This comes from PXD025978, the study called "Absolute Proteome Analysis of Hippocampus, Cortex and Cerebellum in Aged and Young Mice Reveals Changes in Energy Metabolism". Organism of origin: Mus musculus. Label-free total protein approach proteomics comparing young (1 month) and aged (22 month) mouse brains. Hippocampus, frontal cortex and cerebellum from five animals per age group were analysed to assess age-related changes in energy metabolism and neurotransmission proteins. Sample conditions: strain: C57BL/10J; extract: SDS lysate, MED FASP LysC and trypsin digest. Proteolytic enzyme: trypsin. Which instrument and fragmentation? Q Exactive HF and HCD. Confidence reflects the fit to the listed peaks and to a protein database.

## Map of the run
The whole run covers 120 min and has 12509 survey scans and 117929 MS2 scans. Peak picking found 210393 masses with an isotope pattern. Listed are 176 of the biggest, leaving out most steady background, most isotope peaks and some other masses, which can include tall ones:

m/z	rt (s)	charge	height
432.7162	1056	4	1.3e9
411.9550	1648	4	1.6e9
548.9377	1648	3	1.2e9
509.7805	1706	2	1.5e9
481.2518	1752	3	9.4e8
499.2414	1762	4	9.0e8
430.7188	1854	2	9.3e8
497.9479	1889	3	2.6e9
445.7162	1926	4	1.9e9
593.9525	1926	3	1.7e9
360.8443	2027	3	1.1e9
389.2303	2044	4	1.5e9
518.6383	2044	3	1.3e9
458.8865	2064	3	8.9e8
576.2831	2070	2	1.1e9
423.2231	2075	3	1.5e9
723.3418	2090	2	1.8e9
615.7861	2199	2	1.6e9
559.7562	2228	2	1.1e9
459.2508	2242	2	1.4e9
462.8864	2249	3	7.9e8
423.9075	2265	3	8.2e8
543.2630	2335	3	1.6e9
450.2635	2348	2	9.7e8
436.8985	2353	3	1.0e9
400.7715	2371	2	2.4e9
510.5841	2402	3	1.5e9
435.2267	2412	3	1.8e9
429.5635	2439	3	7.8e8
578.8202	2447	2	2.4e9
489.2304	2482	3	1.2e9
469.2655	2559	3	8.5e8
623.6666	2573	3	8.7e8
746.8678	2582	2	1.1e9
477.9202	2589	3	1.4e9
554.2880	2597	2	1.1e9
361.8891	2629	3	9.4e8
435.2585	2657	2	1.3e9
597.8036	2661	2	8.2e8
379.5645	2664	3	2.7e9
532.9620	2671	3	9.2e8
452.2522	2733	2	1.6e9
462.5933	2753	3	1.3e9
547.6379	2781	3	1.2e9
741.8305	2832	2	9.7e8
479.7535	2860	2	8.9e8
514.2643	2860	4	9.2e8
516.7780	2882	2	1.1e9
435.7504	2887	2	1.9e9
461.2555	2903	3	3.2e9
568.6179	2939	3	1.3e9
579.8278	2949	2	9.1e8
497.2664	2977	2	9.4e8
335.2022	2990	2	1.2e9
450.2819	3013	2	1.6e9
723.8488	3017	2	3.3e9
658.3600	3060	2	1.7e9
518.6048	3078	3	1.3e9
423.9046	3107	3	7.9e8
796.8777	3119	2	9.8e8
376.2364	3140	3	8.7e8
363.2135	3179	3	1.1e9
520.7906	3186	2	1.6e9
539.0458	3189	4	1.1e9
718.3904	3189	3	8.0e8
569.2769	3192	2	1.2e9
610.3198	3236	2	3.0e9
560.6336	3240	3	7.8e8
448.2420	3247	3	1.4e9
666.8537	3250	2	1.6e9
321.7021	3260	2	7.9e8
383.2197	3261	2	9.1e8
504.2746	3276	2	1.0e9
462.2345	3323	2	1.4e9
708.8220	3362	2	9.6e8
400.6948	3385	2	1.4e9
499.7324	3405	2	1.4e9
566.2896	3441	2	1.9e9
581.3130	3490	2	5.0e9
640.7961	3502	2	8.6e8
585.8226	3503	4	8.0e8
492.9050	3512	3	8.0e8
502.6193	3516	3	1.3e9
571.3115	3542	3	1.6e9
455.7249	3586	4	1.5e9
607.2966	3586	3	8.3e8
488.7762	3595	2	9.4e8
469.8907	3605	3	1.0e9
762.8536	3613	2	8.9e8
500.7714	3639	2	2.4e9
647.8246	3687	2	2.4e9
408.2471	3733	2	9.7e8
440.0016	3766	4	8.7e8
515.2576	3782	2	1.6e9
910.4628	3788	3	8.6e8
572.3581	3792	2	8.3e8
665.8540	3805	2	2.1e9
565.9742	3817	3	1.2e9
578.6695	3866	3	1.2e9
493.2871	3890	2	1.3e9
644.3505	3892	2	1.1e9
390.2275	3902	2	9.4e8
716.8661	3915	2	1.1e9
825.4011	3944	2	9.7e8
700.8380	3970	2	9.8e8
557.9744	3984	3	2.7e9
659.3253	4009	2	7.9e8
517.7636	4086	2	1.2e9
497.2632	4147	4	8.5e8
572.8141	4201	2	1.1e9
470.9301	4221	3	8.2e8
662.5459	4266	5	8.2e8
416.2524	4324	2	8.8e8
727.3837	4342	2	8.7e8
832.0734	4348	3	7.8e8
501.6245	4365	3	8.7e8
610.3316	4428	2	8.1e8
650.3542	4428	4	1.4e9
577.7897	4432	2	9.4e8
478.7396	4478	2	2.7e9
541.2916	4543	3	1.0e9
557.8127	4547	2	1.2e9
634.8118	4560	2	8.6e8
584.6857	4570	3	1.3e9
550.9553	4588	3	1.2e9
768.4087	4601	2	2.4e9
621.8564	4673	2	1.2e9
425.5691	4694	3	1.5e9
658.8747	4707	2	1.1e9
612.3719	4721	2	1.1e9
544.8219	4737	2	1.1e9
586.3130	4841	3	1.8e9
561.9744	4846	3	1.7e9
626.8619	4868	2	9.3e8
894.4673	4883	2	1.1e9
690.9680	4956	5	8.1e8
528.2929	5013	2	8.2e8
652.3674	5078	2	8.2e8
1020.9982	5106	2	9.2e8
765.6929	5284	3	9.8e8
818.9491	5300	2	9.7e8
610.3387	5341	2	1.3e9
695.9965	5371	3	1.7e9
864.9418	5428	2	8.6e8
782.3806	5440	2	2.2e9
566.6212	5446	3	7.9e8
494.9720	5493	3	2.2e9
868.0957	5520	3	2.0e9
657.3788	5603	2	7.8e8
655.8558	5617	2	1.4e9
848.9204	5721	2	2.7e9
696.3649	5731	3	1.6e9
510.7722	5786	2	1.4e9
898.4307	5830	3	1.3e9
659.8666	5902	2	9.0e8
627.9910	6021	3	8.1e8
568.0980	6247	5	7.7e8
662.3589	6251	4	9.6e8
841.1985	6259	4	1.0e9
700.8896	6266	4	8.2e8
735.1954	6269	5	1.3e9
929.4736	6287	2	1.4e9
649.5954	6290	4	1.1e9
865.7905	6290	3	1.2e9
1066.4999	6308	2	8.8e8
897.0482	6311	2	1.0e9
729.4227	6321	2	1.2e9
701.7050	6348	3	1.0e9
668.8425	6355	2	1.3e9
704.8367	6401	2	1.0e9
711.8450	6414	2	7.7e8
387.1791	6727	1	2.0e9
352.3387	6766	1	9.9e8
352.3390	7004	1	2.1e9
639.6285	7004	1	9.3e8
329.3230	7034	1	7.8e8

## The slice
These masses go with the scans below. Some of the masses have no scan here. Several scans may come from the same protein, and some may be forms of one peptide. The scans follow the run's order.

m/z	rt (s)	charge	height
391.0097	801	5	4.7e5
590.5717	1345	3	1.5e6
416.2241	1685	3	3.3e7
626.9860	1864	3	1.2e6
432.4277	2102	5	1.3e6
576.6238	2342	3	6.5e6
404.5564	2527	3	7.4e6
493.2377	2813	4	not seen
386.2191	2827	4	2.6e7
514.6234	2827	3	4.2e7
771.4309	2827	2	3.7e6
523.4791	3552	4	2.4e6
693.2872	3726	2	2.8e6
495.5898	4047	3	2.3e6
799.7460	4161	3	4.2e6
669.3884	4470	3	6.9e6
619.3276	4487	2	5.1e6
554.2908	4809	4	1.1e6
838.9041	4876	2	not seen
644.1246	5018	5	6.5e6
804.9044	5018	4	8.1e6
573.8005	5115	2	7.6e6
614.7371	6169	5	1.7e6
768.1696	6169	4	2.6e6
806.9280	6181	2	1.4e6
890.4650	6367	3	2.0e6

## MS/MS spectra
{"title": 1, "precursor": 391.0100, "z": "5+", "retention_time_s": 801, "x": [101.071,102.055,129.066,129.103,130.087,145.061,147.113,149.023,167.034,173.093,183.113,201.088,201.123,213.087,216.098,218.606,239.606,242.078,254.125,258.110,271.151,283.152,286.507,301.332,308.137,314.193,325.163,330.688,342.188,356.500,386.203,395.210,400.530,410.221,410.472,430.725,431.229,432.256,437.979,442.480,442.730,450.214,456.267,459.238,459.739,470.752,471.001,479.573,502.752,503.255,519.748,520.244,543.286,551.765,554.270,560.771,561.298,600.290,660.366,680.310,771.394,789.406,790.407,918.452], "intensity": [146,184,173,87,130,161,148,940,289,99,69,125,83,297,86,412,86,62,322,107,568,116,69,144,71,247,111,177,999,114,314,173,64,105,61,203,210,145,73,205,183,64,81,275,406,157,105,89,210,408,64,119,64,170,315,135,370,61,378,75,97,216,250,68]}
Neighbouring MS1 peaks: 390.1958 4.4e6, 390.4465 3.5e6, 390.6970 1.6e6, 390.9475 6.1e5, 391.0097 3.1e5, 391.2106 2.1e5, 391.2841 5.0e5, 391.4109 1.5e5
Peak annotations: -
Putative peptide: unassigned

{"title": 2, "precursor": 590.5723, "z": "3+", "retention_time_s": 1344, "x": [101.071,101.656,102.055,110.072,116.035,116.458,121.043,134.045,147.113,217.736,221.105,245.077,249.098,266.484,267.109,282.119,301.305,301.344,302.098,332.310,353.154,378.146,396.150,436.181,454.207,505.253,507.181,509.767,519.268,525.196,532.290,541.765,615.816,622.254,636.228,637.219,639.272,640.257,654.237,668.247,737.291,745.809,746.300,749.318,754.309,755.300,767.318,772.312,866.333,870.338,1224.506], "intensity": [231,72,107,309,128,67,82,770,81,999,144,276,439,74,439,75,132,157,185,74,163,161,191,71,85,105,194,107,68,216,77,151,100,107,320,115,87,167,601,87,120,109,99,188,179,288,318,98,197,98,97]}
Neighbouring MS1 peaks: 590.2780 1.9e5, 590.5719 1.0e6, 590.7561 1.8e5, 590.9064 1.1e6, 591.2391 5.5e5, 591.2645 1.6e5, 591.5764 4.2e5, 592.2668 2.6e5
Peak annotations:
  134.045 y(1)
  772.312 y(8)
  267.109 b(2)
  396.150 b(3)
  525.196 b(4)
  654.237 b(5)
  767.318 b(6)
  870.338 b(7)
  640.257 b(11)^2
  116.035 y(1)-18
  245.077 y(2)-17
  302.098 y(3)-17
  754.309 y(8)-18
  755.300 y(8)-17
  249.098 b(2)-18
  378.146 b(3)-18
  507.181 b(4)-18
  636.228 b(5)-18
  749.318 b(6)-18
  745.809 b(14)-18^2
  746.300 b(14)-17^2
  102.055 a(1)
  282.119 internal SGH
  353.154 internal SGHA
  101.071 imm Q
  110.072 imm H
Putative peptide: EHEEELCQSGHATGQD
Conf.: 99%

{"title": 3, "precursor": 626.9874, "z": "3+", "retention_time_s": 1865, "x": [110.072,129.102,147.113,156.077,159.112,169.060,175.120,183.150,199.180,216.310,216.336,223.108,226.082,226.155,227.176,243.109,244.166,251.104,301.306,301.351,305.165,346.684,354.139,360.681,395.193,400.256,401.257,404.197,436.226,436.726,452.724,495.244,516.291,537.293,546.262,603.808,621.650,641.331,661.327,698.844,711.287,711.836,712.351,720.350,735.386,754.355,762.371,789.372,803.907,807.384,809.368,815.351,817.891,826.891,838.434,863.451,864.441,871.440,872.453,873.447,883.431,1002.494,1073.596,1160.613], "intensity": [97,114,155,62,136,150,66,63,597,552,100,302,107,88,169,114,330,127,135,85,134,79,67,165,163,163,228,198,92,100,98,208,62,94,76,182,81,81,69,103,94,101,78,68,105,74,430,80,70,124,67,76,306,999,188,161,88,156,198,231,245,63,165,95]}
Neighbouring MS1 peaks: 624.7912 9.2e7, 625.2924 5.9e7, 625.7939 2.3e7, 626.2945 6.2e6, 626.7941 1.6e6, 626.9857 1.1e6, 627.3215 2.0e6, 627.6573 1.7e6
Peak annotations:
  175.120 y(1)
  516.291 y(4)
  838.434 y(7)
  603.808 y(10)^2
  661.327 y(11)^2
  711.836 y(12)^2
  762.371 y(13)^2
  826.891 y(14)^2
  883.431 y(15)^2
  227.176 b(2)
  817.891 y(14)-18^2
  199.180 a(2)
  110.072 imm H
Putative peptide: LLETTDRPDGHQNNLR
Conf.: 99%

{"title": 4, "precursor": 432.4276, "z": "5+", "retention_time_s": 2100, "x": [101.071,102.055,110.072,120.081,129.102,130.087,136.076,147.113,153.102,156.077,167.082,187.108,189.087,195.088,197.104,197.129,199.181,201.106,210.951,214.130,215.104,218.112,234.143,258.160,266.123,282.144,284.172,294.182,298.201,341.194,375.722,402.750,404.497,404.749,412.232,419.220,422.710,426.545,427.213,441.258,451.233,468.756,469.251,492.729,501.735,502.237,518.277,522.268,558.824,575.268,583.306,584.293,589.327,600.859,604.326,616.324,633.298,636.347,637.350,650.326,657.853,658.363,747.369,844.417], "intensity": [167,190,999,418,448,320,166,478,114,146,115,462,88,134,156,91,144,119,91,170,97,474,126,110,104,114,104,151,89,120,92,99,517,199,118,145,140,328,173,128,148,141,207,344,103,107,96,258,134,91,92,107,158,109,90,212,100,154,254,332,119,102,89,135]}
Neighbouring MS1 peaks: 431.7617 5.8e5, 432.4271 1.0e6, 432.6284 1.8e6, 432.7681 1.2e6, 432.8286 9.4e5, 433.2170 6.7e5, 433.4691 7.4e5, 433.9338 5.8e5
Peak annotations:
  147.113 y(1)
  284.172 y(2)
  341.194 y(3)
  412.232 y(4)
  469.251 y(5)
  616.324 y(6)
  747.369 y(7)
  844.417 y(8)
  422.710 y(8)^2
  282.144 y(8)^3
  214.130 b(2)
  441.258 b(4)
  419.220 b(8)^2
  468.756 b(9)^2
  589.327 b(11)^2
  657.853 b(12)^2
  129.102 y(1)-18
  130.087 y(1)-17
  197.104 b(2)-17
  266.123 internal AGH
  101.071 imm Q
  110.072 imm H
  120.081 imm F
Putative peptide: GRINATSHVIQHPMFGAGHK
Conf.: 99%

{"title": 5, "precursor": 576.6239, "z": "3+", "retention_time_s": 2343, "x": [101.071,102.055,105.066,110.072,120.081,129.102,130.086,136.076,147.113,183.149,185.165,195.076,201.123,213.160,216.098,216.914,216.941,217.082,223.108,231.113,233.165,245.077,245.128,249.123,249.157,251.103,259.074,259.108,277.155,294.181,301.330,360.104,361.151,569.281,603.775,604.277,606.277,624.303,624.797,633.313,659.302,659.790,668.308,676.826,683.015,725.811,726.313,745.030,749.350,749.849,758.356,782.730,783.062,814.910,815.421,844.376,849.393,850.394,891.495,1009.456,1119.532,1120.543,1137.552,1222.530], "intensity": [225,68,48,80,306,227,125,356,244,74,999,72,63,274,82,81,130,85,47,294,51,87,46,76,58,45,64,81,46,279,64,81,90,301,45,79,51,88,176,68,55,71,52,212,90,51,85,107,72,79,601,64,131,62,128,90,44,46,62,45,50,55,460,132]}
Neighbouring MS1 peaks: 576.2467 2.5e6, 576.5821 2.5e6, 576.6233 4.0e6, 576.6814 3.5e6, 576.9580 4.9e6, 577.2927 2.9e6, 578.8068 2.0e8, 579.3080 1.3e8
Peak annotations:
  147.113 y(1)
  294.181 y(2)
  1137.552 y(10)
  569.281 y(10)^2
  633.313 y(11)^2
  676.826 y(12)^2
  758.356 y(13)^2
  213.160 b(2)
  129.102 y(1)-18
  130.086 y(1)-17
  277.155 y(2)-17
  1119.532 y(10)-18
  624.303 y(11)-18^2
  624.797 y(11)-17^2
  668.308 y(12)-17^2
  749.350 y(13)-18^2
  749.849 y(13)-17^2
  185.165 a(2)
  216.098 internal SQ
  217.082 internal SE
  223.108 internal YS-28
  251.103 internal YS
  101.071 imm Q
  102.055 imm E
  120.081 imm F
  136.076 imm Y
  1120.543 y(10)-18+i
Putative peptide: VIYSQPSTRSEGEFK
Conf.: 99%

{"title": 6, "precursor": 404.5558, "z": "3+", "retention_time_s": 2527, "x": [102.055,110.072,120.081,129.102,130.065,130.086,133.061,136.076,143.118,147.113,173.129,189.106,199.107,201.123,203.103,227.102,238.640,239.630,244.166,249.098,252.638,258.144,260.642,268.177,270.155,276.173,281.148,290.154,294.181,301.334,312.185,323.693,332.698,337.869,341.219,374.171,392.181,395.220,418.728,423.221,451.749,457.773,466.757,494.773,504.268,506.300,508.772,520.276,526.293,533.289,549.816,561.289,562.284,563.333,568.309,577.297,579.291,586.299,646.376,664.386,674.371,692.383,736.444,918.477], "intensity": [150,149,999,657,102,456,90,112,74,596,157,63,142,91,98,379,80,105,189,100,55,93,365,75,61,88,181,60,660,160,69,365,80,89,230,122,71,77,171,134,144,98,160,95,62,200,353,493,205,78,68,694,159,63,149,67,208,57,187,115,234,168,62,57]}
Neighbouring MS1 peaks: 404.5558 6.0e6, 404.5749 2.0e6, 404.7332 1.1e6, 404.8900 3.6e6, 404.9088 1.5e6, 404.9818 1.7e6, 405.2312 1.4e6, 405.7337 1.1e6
Peak annotations:
  147.113 y(1)
  294.181 y(2)
  423.221 y(3)
  520.276 y(4)
  260.642 y(4)^2
  290.154 b(5)^2
  692.383 b(6)
  395.220 b(7)^2
  918.477 b(8)
  129.102 y(1)-18
  130.086 y(1)-17
  276.173 y(2)-18
  533.289 y(9)-17^2
  249.098 b(2)-18
  203.103 b(3)-18^2
  504.268 b(4)-18
  252.638 b(4)-18^2
  561.289 b(5)-18
  281.148 b(5)-18^2
  674.371 b(6)-18
  102.055 a(1)
  664.386 a(6)
  199.107 internal PE-28
  227.102 internal PE
  374.171 internal PEF
  110.072 imm H
  120.081 imm F
Putative peptide: EHRVGIPEFK
Conf.: 99%

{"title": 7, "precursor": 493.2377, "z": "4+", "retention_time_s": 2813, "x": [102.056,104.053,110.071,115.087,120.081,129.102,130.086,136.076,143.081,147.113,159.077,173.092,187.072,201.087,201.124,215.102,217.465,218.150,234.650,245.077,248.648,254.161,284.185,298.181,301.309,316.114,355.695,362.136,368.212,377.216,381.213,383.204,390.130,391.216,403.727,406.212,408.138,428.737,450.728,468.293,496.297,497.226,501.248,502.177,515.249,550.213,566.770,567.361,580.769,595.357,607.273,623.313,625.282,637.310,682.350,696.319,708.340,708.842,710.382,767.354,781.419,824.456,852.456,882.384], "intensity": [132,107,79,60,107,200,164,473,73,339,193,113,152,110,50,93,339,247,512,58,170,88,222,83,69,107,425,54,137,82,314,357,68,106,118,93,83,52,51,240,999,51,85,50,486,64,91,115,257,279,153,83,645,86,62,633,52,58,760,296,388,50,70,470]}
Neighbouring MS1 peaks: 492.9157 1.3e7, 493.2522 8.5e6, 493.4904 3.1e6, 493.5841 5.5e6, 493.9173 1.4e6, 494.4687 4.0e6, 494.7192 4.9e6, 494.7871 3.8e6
Peak annotations:
  147.113 y(1)
  406.212 y(4)
  450.728 b(7)^2
  515.249 b(8)^2
  580.769 b(9)^2
  637.310 b(10)^2
  129.102 y(1)-18
  130.086 y(1)-17
  102.056 imm E
  104.053 imm M
  136.076 imm Y
Putative peptide: RRQMQEAEMIYQAGMK
Conf.: 90%

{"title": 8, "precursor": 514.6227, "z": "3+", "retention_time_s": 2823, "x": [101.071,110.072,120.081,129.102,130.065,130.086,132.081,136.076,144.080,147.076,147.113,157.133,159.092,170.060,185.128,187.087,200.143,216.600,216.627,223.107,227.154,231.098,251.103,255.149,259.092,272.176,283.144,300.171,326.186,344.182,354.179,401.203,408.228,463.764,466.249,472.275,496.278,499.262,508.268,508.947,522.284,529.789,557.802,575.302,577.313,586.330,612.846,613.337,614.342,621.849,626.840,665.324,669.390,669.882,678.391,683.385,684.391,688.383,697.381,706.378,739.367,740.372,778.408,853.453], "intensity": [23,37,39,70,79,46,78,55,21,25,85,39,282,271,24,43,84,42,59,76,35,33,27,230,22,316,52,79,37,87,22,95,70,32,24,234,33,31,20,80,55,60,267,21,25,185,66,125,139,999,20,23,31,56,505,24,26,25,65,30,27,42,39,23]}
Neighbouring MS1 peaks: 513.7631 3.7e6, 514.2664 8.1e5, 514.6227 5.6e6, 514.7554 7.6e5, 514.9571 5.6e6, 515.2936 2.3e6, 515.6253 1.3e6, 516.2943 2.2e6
Peak annotations:
  147.113 y(1)
  472.275 y(8)^2
  529.789 y(9)^2
  586.330 y(10)^2
  621.849 y(11)^2
  678.391 y(12)^2
  300.171 b(2)
  129.102 y(1)-18
  130.086 y(1)-17
  463.764 y(8)-17^2
  612.846 y(11)-18^2
  613.337 y(11)-17^2
  669.390 y(12)-18^2
  669.882 y(12)-17^2
  272.176 a(2)
  508.947 prec-17^3
  157.133 internal LA-28
  185.128 internal LA
  159.092 imm W
Putative peptide: WLAIDANARREVK
Conf.: 99%

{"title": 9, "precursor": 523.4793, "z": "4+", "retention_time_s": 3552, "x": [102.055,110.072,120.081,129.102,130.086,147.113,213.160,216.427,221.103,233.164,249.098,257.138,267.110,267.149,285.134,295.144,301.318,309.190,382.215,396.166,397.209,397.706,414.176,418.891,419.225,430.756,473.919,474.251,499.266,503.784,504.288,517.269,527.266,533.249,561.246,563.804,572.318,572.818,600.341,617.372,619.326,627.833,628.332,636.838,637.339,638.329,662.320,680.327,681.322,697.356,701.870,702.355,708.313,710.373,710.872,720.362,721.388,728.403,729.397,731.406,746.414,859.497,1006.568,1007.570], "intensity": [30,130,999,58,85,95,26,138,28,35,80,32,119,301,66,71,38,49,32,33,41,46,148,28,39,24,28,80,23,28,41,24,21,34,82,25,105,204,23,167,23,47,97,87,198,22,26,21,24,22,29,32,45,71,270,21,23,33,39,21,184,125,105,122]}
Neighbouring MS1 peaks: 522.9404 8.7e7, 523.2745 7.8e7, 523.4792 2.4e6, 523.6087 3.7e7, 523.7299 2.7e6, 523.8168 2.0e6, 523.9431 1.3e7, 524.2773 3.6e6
Peak annotations: -
Putative peptide: not identified

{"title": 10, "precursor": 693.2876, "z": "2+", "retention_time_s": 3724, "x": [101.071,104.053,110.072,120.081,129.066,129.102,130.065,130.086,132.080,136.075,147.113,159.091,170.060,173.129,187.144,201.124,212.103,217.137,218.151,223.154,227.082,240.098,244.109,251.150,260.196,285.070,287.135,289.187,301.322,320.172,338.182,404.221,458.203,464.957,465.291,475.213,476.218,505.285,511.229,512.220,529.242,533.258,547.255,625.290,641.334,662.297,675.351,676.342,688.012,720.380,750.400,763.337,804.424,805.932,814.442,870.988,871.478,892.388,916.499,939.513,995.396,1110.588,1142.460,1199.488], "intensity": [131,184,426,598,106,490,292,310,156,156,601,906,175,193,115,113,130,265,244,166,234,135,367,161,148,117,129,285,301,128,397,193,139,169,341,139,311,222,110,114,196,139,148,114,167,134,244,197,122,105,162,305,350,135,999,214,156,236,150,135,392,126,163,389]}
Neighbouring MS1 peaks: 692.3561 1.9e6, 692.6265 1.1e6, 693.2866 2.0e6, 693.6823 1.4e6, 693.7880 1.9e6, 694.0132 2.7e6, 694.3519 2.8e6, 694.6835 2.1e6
Peak annotations:
  147.113 y(1)
  218.151 y(2)
  289.187 y(3)
  404.221 y(4)
  533.258 y(5)
  662.297 y(6)
  763.337 y(7)
  892.388 y(8)
  995.396 y(9)
  1142.460 y(10)
  1199.488 y(11)
  244.109 b(2)
  129.102 y(1)-18
  130.086 y(1)-17
  201.124 y(2)-17
  120.081 imm F
  159.091 imm W
Putative peptide: WGFCETEEDAAK
Conf.: 99%

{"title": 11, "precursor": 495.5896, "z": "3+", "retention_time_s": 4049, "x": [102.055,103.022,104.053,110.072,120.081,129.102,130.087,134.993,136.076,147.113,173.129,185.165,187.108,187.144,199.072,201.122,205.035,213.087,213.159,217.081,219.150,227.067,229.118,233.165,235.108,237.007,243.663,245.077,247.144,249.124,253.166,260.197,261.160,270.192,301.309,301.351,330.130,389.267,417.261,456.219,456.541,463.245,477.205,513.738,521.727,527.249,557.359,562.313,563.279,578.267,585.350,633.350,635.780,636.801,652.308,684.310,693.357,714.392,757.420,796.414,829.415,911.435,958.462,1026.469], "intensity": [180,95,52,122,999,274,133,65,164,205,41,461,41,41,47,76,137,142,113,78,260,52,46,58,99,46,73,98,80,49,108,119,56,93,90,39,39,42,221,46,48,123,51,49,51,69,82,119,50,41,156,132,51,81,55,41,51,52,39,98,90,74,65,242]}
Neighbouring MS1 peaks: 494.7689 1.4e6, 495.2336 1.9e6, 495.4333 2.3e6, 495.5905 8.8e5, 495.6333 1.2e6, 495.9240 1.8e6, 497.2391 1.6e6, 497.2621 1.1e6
Peak annotations:
  147.113 y(1)
  463.245 y(4)
  562.313 y(5)
  633.350 y(6)
  796.414 y(7)
  911.435 y(8)
  456.219 y(8)^2
  1026.469 y(9)
  513.738 y(9)^2
  636.801 y(11)^2
  213.159 b(2)
  129.102 y(1)-18
  130.087 y(1)-17
  185.165 a(2)
  219.150 internal FV-28
  233.165 internal IF-28
  235.108 internal YA
  247.144 internal FV
  261.160 internal IF
  330.130 internal VDD
  120.081 imm F
  136.076 imm Y
Putative peptide: VIFVDDYAVGCRK
Conf.: 99%
Another precursor seems to contribute: LRFPAEDEFPDLSSHNNHM[+15.9949]AK (5+, m/z 495.03): b(2) 270.192, b(3) 417.261, b(5) 585.350, b(6) 714.392, b(7) 829.415, b(8) 958.462

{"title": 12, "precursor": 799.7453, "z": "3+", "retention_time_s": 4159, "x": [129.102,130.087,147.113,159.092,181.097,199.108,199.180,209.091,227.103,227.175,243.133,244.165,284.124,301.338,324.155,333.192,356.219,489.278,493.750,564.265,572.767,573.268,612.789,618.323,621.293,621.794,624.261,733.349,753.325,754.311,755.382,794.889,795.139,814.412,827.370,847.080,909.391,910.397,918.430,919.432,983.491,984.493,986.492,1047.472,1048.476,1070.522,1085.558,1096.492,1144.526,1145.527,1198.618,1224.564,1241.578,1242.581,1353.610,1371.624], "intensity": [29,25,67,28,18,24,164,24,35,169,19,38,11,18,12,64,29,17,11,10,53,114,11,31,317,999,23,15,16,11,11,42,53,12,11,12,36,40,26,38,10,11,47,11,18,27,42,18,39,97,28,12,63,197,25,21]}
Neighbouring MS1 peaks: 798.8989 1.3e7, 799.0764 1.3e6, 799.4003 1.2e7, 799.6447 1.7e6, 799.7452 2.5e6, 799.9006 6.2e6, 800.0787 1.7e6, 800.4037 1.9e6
Peak annotations: -
Putative peptide: no peptide assigned
Part of the spectrum fits: ILEPPEGQDEGVWK (2+, m/z 798.90): y(1) 147.113, b(2) 227.175, y(2) 333.192, b(3) 356.219, y(4) 489.278, y(5) 618.323, y(6) 733.349, y(8) 918.430, y(9) 1047.472, y(10) 1144.526, y(11) 1241.578

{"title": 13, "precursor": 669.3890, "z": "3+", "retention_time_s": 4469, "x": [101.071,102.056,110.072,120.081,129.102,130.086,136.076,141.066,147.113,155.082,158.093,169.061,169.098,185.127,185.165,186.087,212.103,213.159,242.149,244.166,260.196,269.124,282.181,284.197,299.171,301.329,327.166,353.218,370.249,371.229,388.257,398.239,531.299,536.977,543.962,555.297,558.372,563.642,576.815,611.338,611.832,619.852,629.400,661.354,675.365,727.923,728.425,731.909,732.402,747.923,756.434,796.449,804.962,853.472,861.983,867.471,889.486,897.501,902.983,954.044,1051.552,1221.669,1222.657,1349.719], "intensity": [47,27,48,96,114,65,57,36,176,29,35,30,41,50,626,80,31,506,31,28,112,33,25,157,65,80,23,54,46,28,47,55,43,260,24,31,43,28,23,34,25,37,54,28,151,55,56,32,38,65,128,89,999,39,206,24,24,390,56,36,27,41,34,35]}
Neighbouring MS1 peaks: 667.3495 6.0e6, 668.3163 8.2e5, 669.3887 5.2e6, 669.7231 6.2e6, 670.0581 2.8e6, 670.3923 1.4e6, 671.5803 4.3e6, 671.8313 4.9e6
Peak annotations:
  147.113 y(1)
  260.196 y(2)
  388.257 y(3)
  629.400 y(6)
  727.923 y(14)^2
  756.434 y(15)^2
  804.962 y(16)^2
  861.983 y(17)^2
  897.501 y(18)^2
  954.044 y(19)^2
  213.159 b(2)
  284.197 b(3)
  398.239 b(4)
  1051.552 b(11)
  129.102 y(1)-18
  130.086 y(1)-17
  371.229 y(3)-17
  747.923 y(15)-17^2
  796.449 y(16)-17^2
  853.472 y(17)-17^2
  185.165 a(2)
  155.082 internal PG
  158.093 internal AN-28
  185.127 internal LA
  186.087 internal AN
  212.103 internal NP
  242.149 internal LQ
  269.124 internal NPG
  299.171 internal LAN
  101.071 imm Q
  728.425 y(14)^2+i
Putative peptide: VLANPGNSQVARVAAGLQIK
Conf.: 99%

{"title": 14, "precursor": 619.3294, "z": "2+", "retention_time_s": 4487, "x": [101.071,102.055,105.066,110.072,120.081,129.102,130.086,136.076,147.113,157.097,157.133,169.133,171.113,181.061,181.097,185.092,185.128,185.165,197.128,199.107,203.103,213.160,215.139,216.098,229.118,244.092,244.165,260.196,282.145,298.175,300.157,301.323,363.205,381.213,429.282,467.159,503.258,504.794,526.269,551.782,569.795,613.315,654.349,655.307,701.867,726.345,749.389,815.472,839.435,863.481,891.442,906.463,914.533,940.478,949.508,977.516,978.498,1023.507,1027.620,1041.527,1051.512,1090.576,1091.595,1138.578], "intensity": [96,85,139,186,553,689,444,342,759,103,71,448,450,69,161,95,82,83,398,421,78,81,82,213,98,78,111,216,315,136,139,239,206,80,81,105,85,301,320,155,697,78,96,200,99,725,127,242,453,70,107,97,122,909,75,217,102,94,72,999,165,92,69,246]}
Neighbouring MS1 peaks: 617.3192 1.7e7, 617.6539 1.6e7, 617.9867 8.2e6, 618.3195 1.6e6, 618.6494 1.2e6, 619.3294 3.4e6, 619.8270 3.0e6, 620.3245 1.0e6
Peak annotations:
  147.113 y(1)
  260.196 y(2)
  363.205 y(3)
  526.269 y(4)
  655.307 y(5)
  726.345 y(6)
  839.435 y(7)
  940.478 y(8)
  1041.527 y(9)
  1138.578 y(10)
  569.795 y(10)^2
  197.128 b(2)
  298.175 b(3)
  129.102 y(1)-18
  130.086 y(1)-17
  1023.507 y(9)-18
  381.213 b(4)-18
  169.133 a(2)
  157.133 internal LA-28
  171.113 internal PT-28
  181.097 internal PT-18
  185.092 internal TT-18
  185.128 internal LA
  199.107 internal PT
  203.103 internal TT
  215.139 internal TL
  282.145 internal PTT-18
  300.157 internal PTT
  467.159 internal AEYC
  613.315 internal PTTLAE
  102.055 imm E
  136.076 imm Y
Putative peptide: VPTTLAEYCIK
Conf.: 99%

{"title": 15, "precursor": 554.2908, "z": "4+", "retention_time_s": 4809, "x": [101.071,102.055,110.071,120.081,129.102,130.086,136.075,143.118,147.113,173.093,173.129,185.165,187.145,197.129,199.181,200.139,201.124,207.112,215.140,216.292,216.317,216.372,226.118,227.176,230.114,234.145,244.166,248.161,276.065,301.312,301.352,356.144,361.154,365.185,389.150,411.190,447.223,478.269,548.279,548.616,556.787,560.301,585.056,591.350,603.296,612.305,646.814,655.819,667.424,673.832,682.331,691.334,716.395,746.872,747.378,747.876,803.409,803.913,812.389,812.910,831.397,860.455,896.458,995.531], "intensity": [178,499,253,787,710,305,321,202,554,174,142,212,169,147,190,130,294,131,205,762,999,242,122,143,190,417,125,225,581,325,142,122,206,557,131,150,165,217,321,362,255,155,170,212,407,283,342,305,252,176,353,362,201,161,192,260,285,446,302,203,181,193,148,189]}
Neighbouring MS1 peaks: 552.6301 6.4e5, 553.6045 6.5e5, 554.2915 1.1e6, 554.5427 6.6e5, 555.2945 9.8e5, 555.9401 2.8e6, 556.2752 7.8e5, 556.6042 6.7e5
Peak annotations:
  147.113 y(1)
  234.145 y(2)
  365.185 y(3)
  478.269 y(4)
  591.350 y(5)
  560.301 y(10)^2
  548.279 b(9)^2
  612.305 b(10)^2
  655.819 b(11)^2
  691.334 b(12)^2
  747.876 b(13)^2
  812.389 b(14)^2
  129.102 y(1)-18
  130.086 y(1)-17
  603.296 b(10)-18^2
  646.814 b(11)-18^2
  682.331 b(12)-18^2
  803.409 b(14)-18^2
  102.055 a(1)
  215.140 a(2)
  101.071 imm Q
  110.071 imm H
  803.913 b(14)-18^2+i
Putative peptide: ELRTSLEEHQSALELIMSK
Conf.: 99%

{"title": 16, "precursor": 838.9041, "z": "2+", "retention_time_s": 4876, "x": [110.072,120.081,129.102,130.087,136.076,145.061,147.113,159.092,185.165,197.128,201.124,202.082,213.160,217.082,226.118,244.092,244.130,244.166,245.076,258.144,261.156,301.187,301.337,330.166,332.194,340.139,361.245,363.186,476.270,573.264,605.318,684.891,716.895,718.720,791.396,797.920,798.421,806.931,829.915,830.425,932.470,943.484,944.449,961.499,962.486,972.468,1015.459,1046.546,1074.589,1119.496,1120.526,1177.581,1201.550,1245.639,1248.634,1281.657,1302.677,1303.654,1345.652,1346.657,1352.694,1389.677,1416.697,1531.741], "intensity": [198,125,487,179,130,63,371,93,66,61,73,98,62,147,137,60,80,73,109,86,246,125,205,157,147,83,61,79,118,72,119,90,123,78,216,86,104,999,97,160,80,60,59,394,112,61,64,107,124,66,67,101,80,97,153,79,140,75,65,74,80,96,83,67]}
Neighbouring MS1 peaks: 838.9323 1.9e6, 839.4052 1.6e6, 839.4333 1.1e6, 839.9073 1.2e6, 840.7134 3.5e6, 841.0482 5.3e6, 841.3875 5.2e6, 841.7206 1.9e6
Peak annotations: -
Putative peptide: no peptide assigned

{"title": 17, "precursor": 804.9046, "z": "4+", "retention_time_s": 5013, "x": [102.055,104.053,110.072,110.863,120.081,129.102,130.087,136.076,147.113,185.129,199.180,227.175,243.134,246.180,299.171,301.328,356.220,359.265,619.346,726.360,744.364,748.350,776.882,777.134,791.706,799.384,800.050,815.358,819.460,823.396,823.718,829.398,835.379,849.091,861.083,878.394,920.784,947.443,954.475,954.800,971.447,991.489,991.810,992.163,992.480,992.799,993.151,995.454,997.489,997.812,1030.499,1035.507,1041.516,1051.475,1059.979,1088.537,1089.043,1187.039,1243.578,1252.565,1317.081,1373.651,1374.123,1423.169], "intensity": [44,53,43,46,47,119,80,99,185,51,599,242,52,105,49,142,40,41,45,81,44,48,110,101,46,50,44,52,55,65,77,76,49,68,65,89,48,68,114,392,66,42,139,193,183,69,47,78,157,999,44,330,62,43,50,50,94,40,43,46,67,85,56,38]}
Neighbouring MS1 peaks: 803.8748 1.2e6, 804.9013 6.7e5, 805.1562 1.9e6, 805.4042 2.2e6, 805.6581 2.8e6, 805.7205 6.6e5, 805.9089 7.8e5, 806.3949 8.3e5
Peak annotations:
  147.113 y(1)
  246.180 y(2)
  359.265 y(3)
  619.346 y(5)
  819.460 y(7)
  991.489 y(17)^2
  1088.537 y(19)^2
  920.784 y(24)^3
  954.475 y(25)^3
  997.489 y(26)^3
  227.175 b(2)
  356.220 b(3)
  1041.516 b(9)
  800.050 b(21)^3
  129.102 y(1)-18
  130.087 y(1)-17
  199.180 a(2)
  102.055 imm E
  104.053 imm M
  110.072 imm H
  136.076 imm Y
  1089.043 y(19)^2+i
Putative peptide: LLETTDRPDGHQNNLRSSAYESLMEIVK
Conf.: 90%

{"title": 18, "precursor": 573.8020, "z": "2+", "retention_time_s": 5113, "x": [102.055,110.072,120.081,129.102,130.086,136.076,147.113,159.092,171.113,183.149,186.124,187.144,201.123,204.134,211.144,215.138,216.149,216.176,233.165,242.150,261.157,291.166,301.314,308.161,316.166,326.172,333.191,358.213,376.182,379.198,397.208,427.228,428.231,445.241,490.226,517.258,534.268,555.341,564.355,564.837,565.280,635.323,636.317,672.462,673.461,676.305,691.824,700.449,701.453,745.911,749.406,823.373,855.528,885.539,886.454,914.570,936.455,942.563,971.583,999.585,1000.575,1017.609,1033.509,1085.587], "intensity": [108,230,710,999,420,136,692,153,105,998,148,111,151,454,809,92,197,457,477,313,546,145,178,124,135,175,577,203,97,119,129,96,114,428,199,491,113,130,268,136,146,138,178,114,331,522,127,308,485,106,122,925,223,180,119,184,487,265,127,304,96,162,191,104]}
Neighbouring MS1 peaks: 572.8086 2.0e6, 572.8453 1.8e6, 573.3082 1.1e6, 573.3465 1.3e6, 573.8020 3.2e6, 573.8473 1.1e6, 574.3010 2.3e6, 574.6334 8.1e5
Peak annotations:
  147.113 y(1)
  261.157 y(2)
  376.182 y(3)
  490.226 y(4)
  676.305 y(5)
  823.373 y(6)
  936.455 y(7)
  1033.509 y(8)
  517.258 y(8)^2
  211.144 b(2)
  129.102 y(1)-18
  130.086 y(1)-17
  183.149 a(2)
  358.213 internal PLF
  120.081 imm F
  159.092 imm W
Putative peptide: LPLFWNDNK
Conf.: 99%

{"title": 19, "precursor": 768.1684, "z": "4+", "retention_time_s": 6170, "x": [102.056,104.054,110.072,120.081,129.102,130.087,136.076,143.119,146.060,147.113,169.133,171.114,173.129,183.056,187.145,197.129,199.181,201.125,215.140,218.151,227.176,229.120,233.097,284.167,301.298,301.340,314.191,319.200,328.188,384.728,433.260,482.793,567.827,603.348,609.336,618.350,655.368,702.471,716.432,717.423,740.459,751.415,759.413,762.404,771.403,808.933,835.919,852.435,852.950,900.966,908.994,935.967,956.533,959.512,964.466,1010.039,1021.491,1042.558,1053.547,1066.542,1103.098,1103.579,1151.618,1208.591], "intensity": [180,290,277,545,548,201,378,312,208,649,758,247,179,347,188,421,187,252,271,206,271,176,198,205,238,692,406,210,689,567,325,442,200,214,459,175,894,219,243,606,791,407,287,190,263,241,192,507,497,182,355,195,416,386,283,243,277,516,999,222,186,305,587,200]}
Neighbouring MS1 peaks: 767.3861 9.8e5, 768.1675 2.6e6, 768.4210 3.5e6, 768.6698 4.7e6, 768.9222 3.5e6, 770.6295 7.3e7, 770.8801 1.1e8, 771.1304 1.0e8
Peak annotations:
  147.113 y(1)
  218.151 y(2)
  319.200 y(3)
  717.423 y(7)
  751.415 y(14)^2
  808.933 y(15)^2
  852.435 y(16)^2
  908.994 y(17)^2
  959.512 y(18)^2
  1010.039 y(19)^2
  1053.547 y(20)^2
  1103.098 y(21)^2
  1151.618 y(22)^2
  655.368 b(5)
  328.188 b(5)^2
  384.728 b(6)^2
  433.260 b(7)^2
  482.793 b(8)^2
  129.102 y(1)-18
  130.087 y(1)-17
  201.125 y(2)-17
  567.827 b(10)-18^2
  618.350 b(11)-18^2
  169.133 internal PV-28
  187.145 internal TL-28
  197.129 internal PV
  215.140 internal TL
  229.120 internal LD
  110.072 imm H
  120.081 imm F
Putative peptide: FRTLHLPVSTTLSDVLDRVSDTPSITAK
Conf.: 99%

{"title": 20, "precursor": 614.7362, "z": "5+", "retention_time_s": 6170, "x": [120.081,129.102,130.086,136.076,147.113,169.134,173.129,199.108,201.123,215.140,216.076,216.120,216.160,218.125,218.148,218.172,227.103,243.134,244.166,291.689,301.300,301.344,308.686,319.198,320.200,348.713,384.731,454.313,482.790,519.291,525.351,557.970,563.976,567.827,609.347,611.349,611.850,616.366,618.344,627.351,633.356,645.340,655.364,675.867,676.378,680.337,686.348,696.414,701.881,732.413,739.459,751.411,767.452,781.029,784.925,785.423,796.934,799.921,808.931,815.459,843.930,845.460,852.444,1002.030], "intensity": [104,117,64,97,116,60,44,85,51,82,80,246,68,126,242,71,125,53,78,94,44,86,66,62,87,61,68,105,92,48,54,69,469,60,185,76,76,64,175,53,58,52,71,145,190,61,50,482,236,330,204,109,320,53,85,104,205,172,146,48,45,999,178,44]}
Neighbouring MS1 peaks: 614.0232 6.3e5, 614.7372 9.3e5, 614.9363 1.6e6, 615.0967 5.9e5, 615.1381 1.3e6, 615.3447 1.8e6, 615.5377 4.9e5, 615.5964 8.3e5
The same neutral mass as scan 19, in a different charge state and at about the same time. Recurring here: scan 19's b(6)^2, b(8)^2, y(1), y(2), y(3), y(14)^2, y(15)^2 and y(16)^2.
Peak annotations:
  147.113 y(1)
  218.148 y(2)
  319.198 y(3)
  616.366 y(6)
  308.686 y(6)^2
  645.340 y(12)^2
  701.881 y(13)^2
  751.411 y(14)^2
  808.931 y(15)^2
  852.444 y(16)^2
  655.364 b(5)
  384.731 b(6)^2
  482.790 b(8)^2
  627.351 b(11)^2
  784.925 b(14)^2
  129.102 y(1)-18
  130.086 y(1)-17
  201.123 y(2)-17
  799.921 y(15)-18^2
  843.930 y(16)-17^2
  567.827 b(10)-18^2
  618.344 b(11)-18^2
  120.081 imm F
  785.423 b(14)^2+i
Putative peptide: FRTLHLPVSTTLSDVLDRVSDTPSITAK
Conf.: 90%

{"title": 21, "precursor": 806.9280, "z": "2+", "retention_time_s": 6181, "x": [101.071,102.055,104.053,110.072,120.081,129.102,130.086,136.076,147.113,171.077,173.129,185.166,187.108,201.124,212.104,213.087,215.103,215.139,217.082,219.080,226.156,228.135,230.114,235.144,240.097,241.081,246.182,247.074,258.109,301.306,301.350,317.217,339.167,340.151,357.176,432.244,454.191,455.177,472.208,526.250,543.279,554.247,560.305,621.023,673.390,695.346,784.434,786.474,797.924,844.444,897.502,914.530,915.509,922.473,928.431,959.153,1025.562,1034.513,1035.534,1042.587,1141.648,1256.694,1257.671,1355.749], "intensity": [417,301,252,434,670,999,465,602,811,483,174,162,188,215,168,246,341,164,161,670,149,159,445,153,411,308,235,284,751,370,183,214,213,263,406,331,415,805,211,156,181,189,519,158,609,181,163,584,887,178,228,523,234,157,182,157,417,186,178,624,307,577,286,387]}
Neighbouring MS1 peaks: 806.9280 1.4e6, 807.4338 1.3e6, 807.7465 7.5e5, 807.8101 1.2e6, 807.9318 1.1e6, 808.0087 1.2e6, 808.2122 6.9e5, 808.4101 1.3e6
Peak annotations:
  147.113 y(1)
  246.182 y(2)
  317.217 y(3)
  432.244 y(4)
  560.305 y(5)
  673.390 y(6)
  786.474 y(7)
  914.530 y(8)
  1042.587 y(9)
  1141.648 y(10)
  1256.694 y(11)
  1355.749 y(12)
  258.109 b(2)
  357.176 b(3)
  472.208 b(4)
  129.102 y(1)-18
  130.086 y(1)-17
  543.279 y(5)-17
  897.502 y(8)-17
  1025.562 y(9)-17
  240.097 b(2)-18
  241.081 b(2)-17
  339.167 b(3)-18
  340.151 b(3)-17
  454.191 b(4)-18
  455.177 b(4)-17
  554.247 b(5)-17
  922.473 b(8)-18
  1035.534 b(9)-18
  101.071 a(1)
  230.114 a(2)
  797.924 prec-18^2
  187.108 internal VD-28
  215.103 internal VD
  228.135 internal VQ
  102.055 imm E
Putative peptide: QEVDVQQLIQDAVK
Conf.: 99%

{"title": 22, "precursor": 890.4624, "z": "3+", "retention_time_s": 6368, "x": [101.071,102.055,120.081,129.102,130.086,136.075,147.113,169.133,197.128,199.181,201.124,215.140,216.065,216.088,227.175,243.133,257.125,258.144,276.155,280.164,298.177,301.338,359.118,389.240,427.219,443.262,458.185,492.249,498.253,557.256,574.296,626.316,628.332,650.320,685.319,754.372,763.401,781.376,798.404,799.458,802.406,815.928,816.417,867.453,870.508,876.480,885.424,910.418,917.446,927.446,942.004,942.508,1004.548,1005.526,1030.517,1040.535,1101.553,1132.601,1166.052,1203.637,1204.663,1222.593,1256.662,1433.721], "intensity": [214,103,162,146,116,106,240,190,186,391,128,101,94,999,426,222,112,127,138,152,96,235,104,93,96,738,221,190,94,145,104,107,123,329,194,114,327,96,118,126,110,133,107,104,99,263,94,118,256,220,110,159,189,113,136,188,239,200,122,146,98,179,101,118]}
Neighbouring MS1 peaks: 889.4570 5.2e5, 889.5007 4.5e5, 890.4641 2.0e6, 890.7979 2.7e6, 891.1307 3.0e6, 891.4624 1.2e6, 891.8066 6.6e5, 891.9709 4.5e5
Peak annotations:
  147.113 y(1)
  276.155 y(2)
  389.240 y(3)
  492.249 y(4)
  650.320 y(6)
  763.401 y(7)
  876.480 y(8)
  1004.548 y(9)
  1132.601 y(10)
  1203.637 y(11)
  1433.721 y(13)
  359.118 b(3)
  458.185 b(4)
  557.256 b(5)
  685.319 b(6)
  798.404 b(7)
  927.446 b(8)
  1040.535 b(9)
  129.102 y(1)-18
  130.086 y(1)-17
  258.144 y(2)-18
  1204.663 y(22)-18^2
  781.376 b(7)-17
  910.418 b(8)-17
  101.071 a(1)
  280.164 internal PVT-18
  298.177 internal PVT
  427.219 internal PVTE
  498.253 internal PVTEA
  626.316 internal PVTEAQ
  102.055 imm E
Putative peptide: QDDVVQLELPVTEAQQLLSACIEK
Conf.: 99%

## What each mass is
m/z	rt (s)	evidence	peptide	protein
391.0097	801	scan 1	unassigned	-
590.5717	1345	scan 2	EHEEELCQSGHATGQD	Gsdme
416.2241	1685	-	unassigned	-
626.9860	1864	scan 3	LLETTDRPDGHQNNLR	Kpnb1
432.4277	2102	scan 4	GRINATSHVIQHPMFGAGHK	Birc6
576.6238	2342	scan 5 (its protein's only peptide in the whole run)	VIYSQPSTRSEGEFK	F11r (rests on one peptide)
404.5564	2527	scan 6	EHRVGIPEFK	Cpm
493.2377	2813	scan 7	RRQMQEAEMIYQAGMK	Sel1l
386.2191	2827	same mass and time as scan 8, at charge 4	WLAIDANARREVK	Kpnb1
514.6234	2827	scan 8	WLAIDANARREVK	Kpnb1
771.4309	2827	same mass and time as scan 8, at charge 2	WLAIDANARREVK	Kpnb1
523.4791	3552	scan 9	unassigned	-
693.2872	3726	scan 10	WGFCETEEDAAK	Sel1l
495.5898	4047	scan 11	VIFVDDYAVGCRK	Birc6
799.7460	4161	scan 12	unassigned	-
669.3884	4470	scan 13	VLANPGNSQVARVAAGLQIK	Kpnb1
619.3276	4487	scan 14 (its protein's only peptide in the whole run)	VPTTLAEYCIK	Ube2r2 (rests on one peptide)
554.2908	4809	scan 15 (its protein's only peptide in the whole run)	ELRTSLEEHQSALELIMSK	Fgfr1op2 (rests on one peptide)
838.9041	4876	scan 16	unassigned	-
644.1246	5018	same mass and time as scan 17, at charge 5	LLETTDRPDGHQNNLRSSAYESLMEIVK	Kpnb1
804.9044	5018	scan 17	LLETTDRPDGHQNNLRSSAYESLMEIVK	Kpnb1
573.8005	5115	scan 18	LPLFWNDNK	Cpm
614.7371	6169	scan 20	FRTLHLPVSTTLSDVLDRVSDTPSITAK	Birc6
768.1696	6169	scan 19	FRTLHLPVSTTLSDVLDRVSDTPSITAK	Birc6
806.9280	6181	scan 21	QEVDVQQLIQDAVK	Gsdme
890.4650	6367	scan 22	QDDVVQLELPVTEAQQLLSACIEK	Birc6

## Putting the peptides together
- Scans 2 and 21: 2 peptides of Gasdermin-E (Gsdme, Q9Z2D3). These scans cover residues 121-134 and 497-512 of its 512 residues.
- Scans 3, 8, 13 and 17: 4 peptides of Importin subunit beta-1 (Kpnb1, P70168). These scans cover residues 43-62, 80-92 and 510-537 of its 876 residues.
- Scans 4, 11, 19, 20 and 22: 4 peptides of Dual E2 ubiquitin-conjugating enzyme/E3 ubiquitin-protein ligase BIRC6 (Birc6, O88738). These scans cover residues 129-141, 160-183 and 3858-3905 of its 4882 residues.
- Scans 6 and 18: 2 peptides of Carboxypeptidase M (Cpm, Q80V42). These scans cover residues 68-77 and 293-301 of its 443 residues.
- Scans 7 and 10: 2 peptides of Protein sel-1 homolog 1 (Sel1l, Q9Z2G6). These scans cover residues 161-188 of its 790 residues.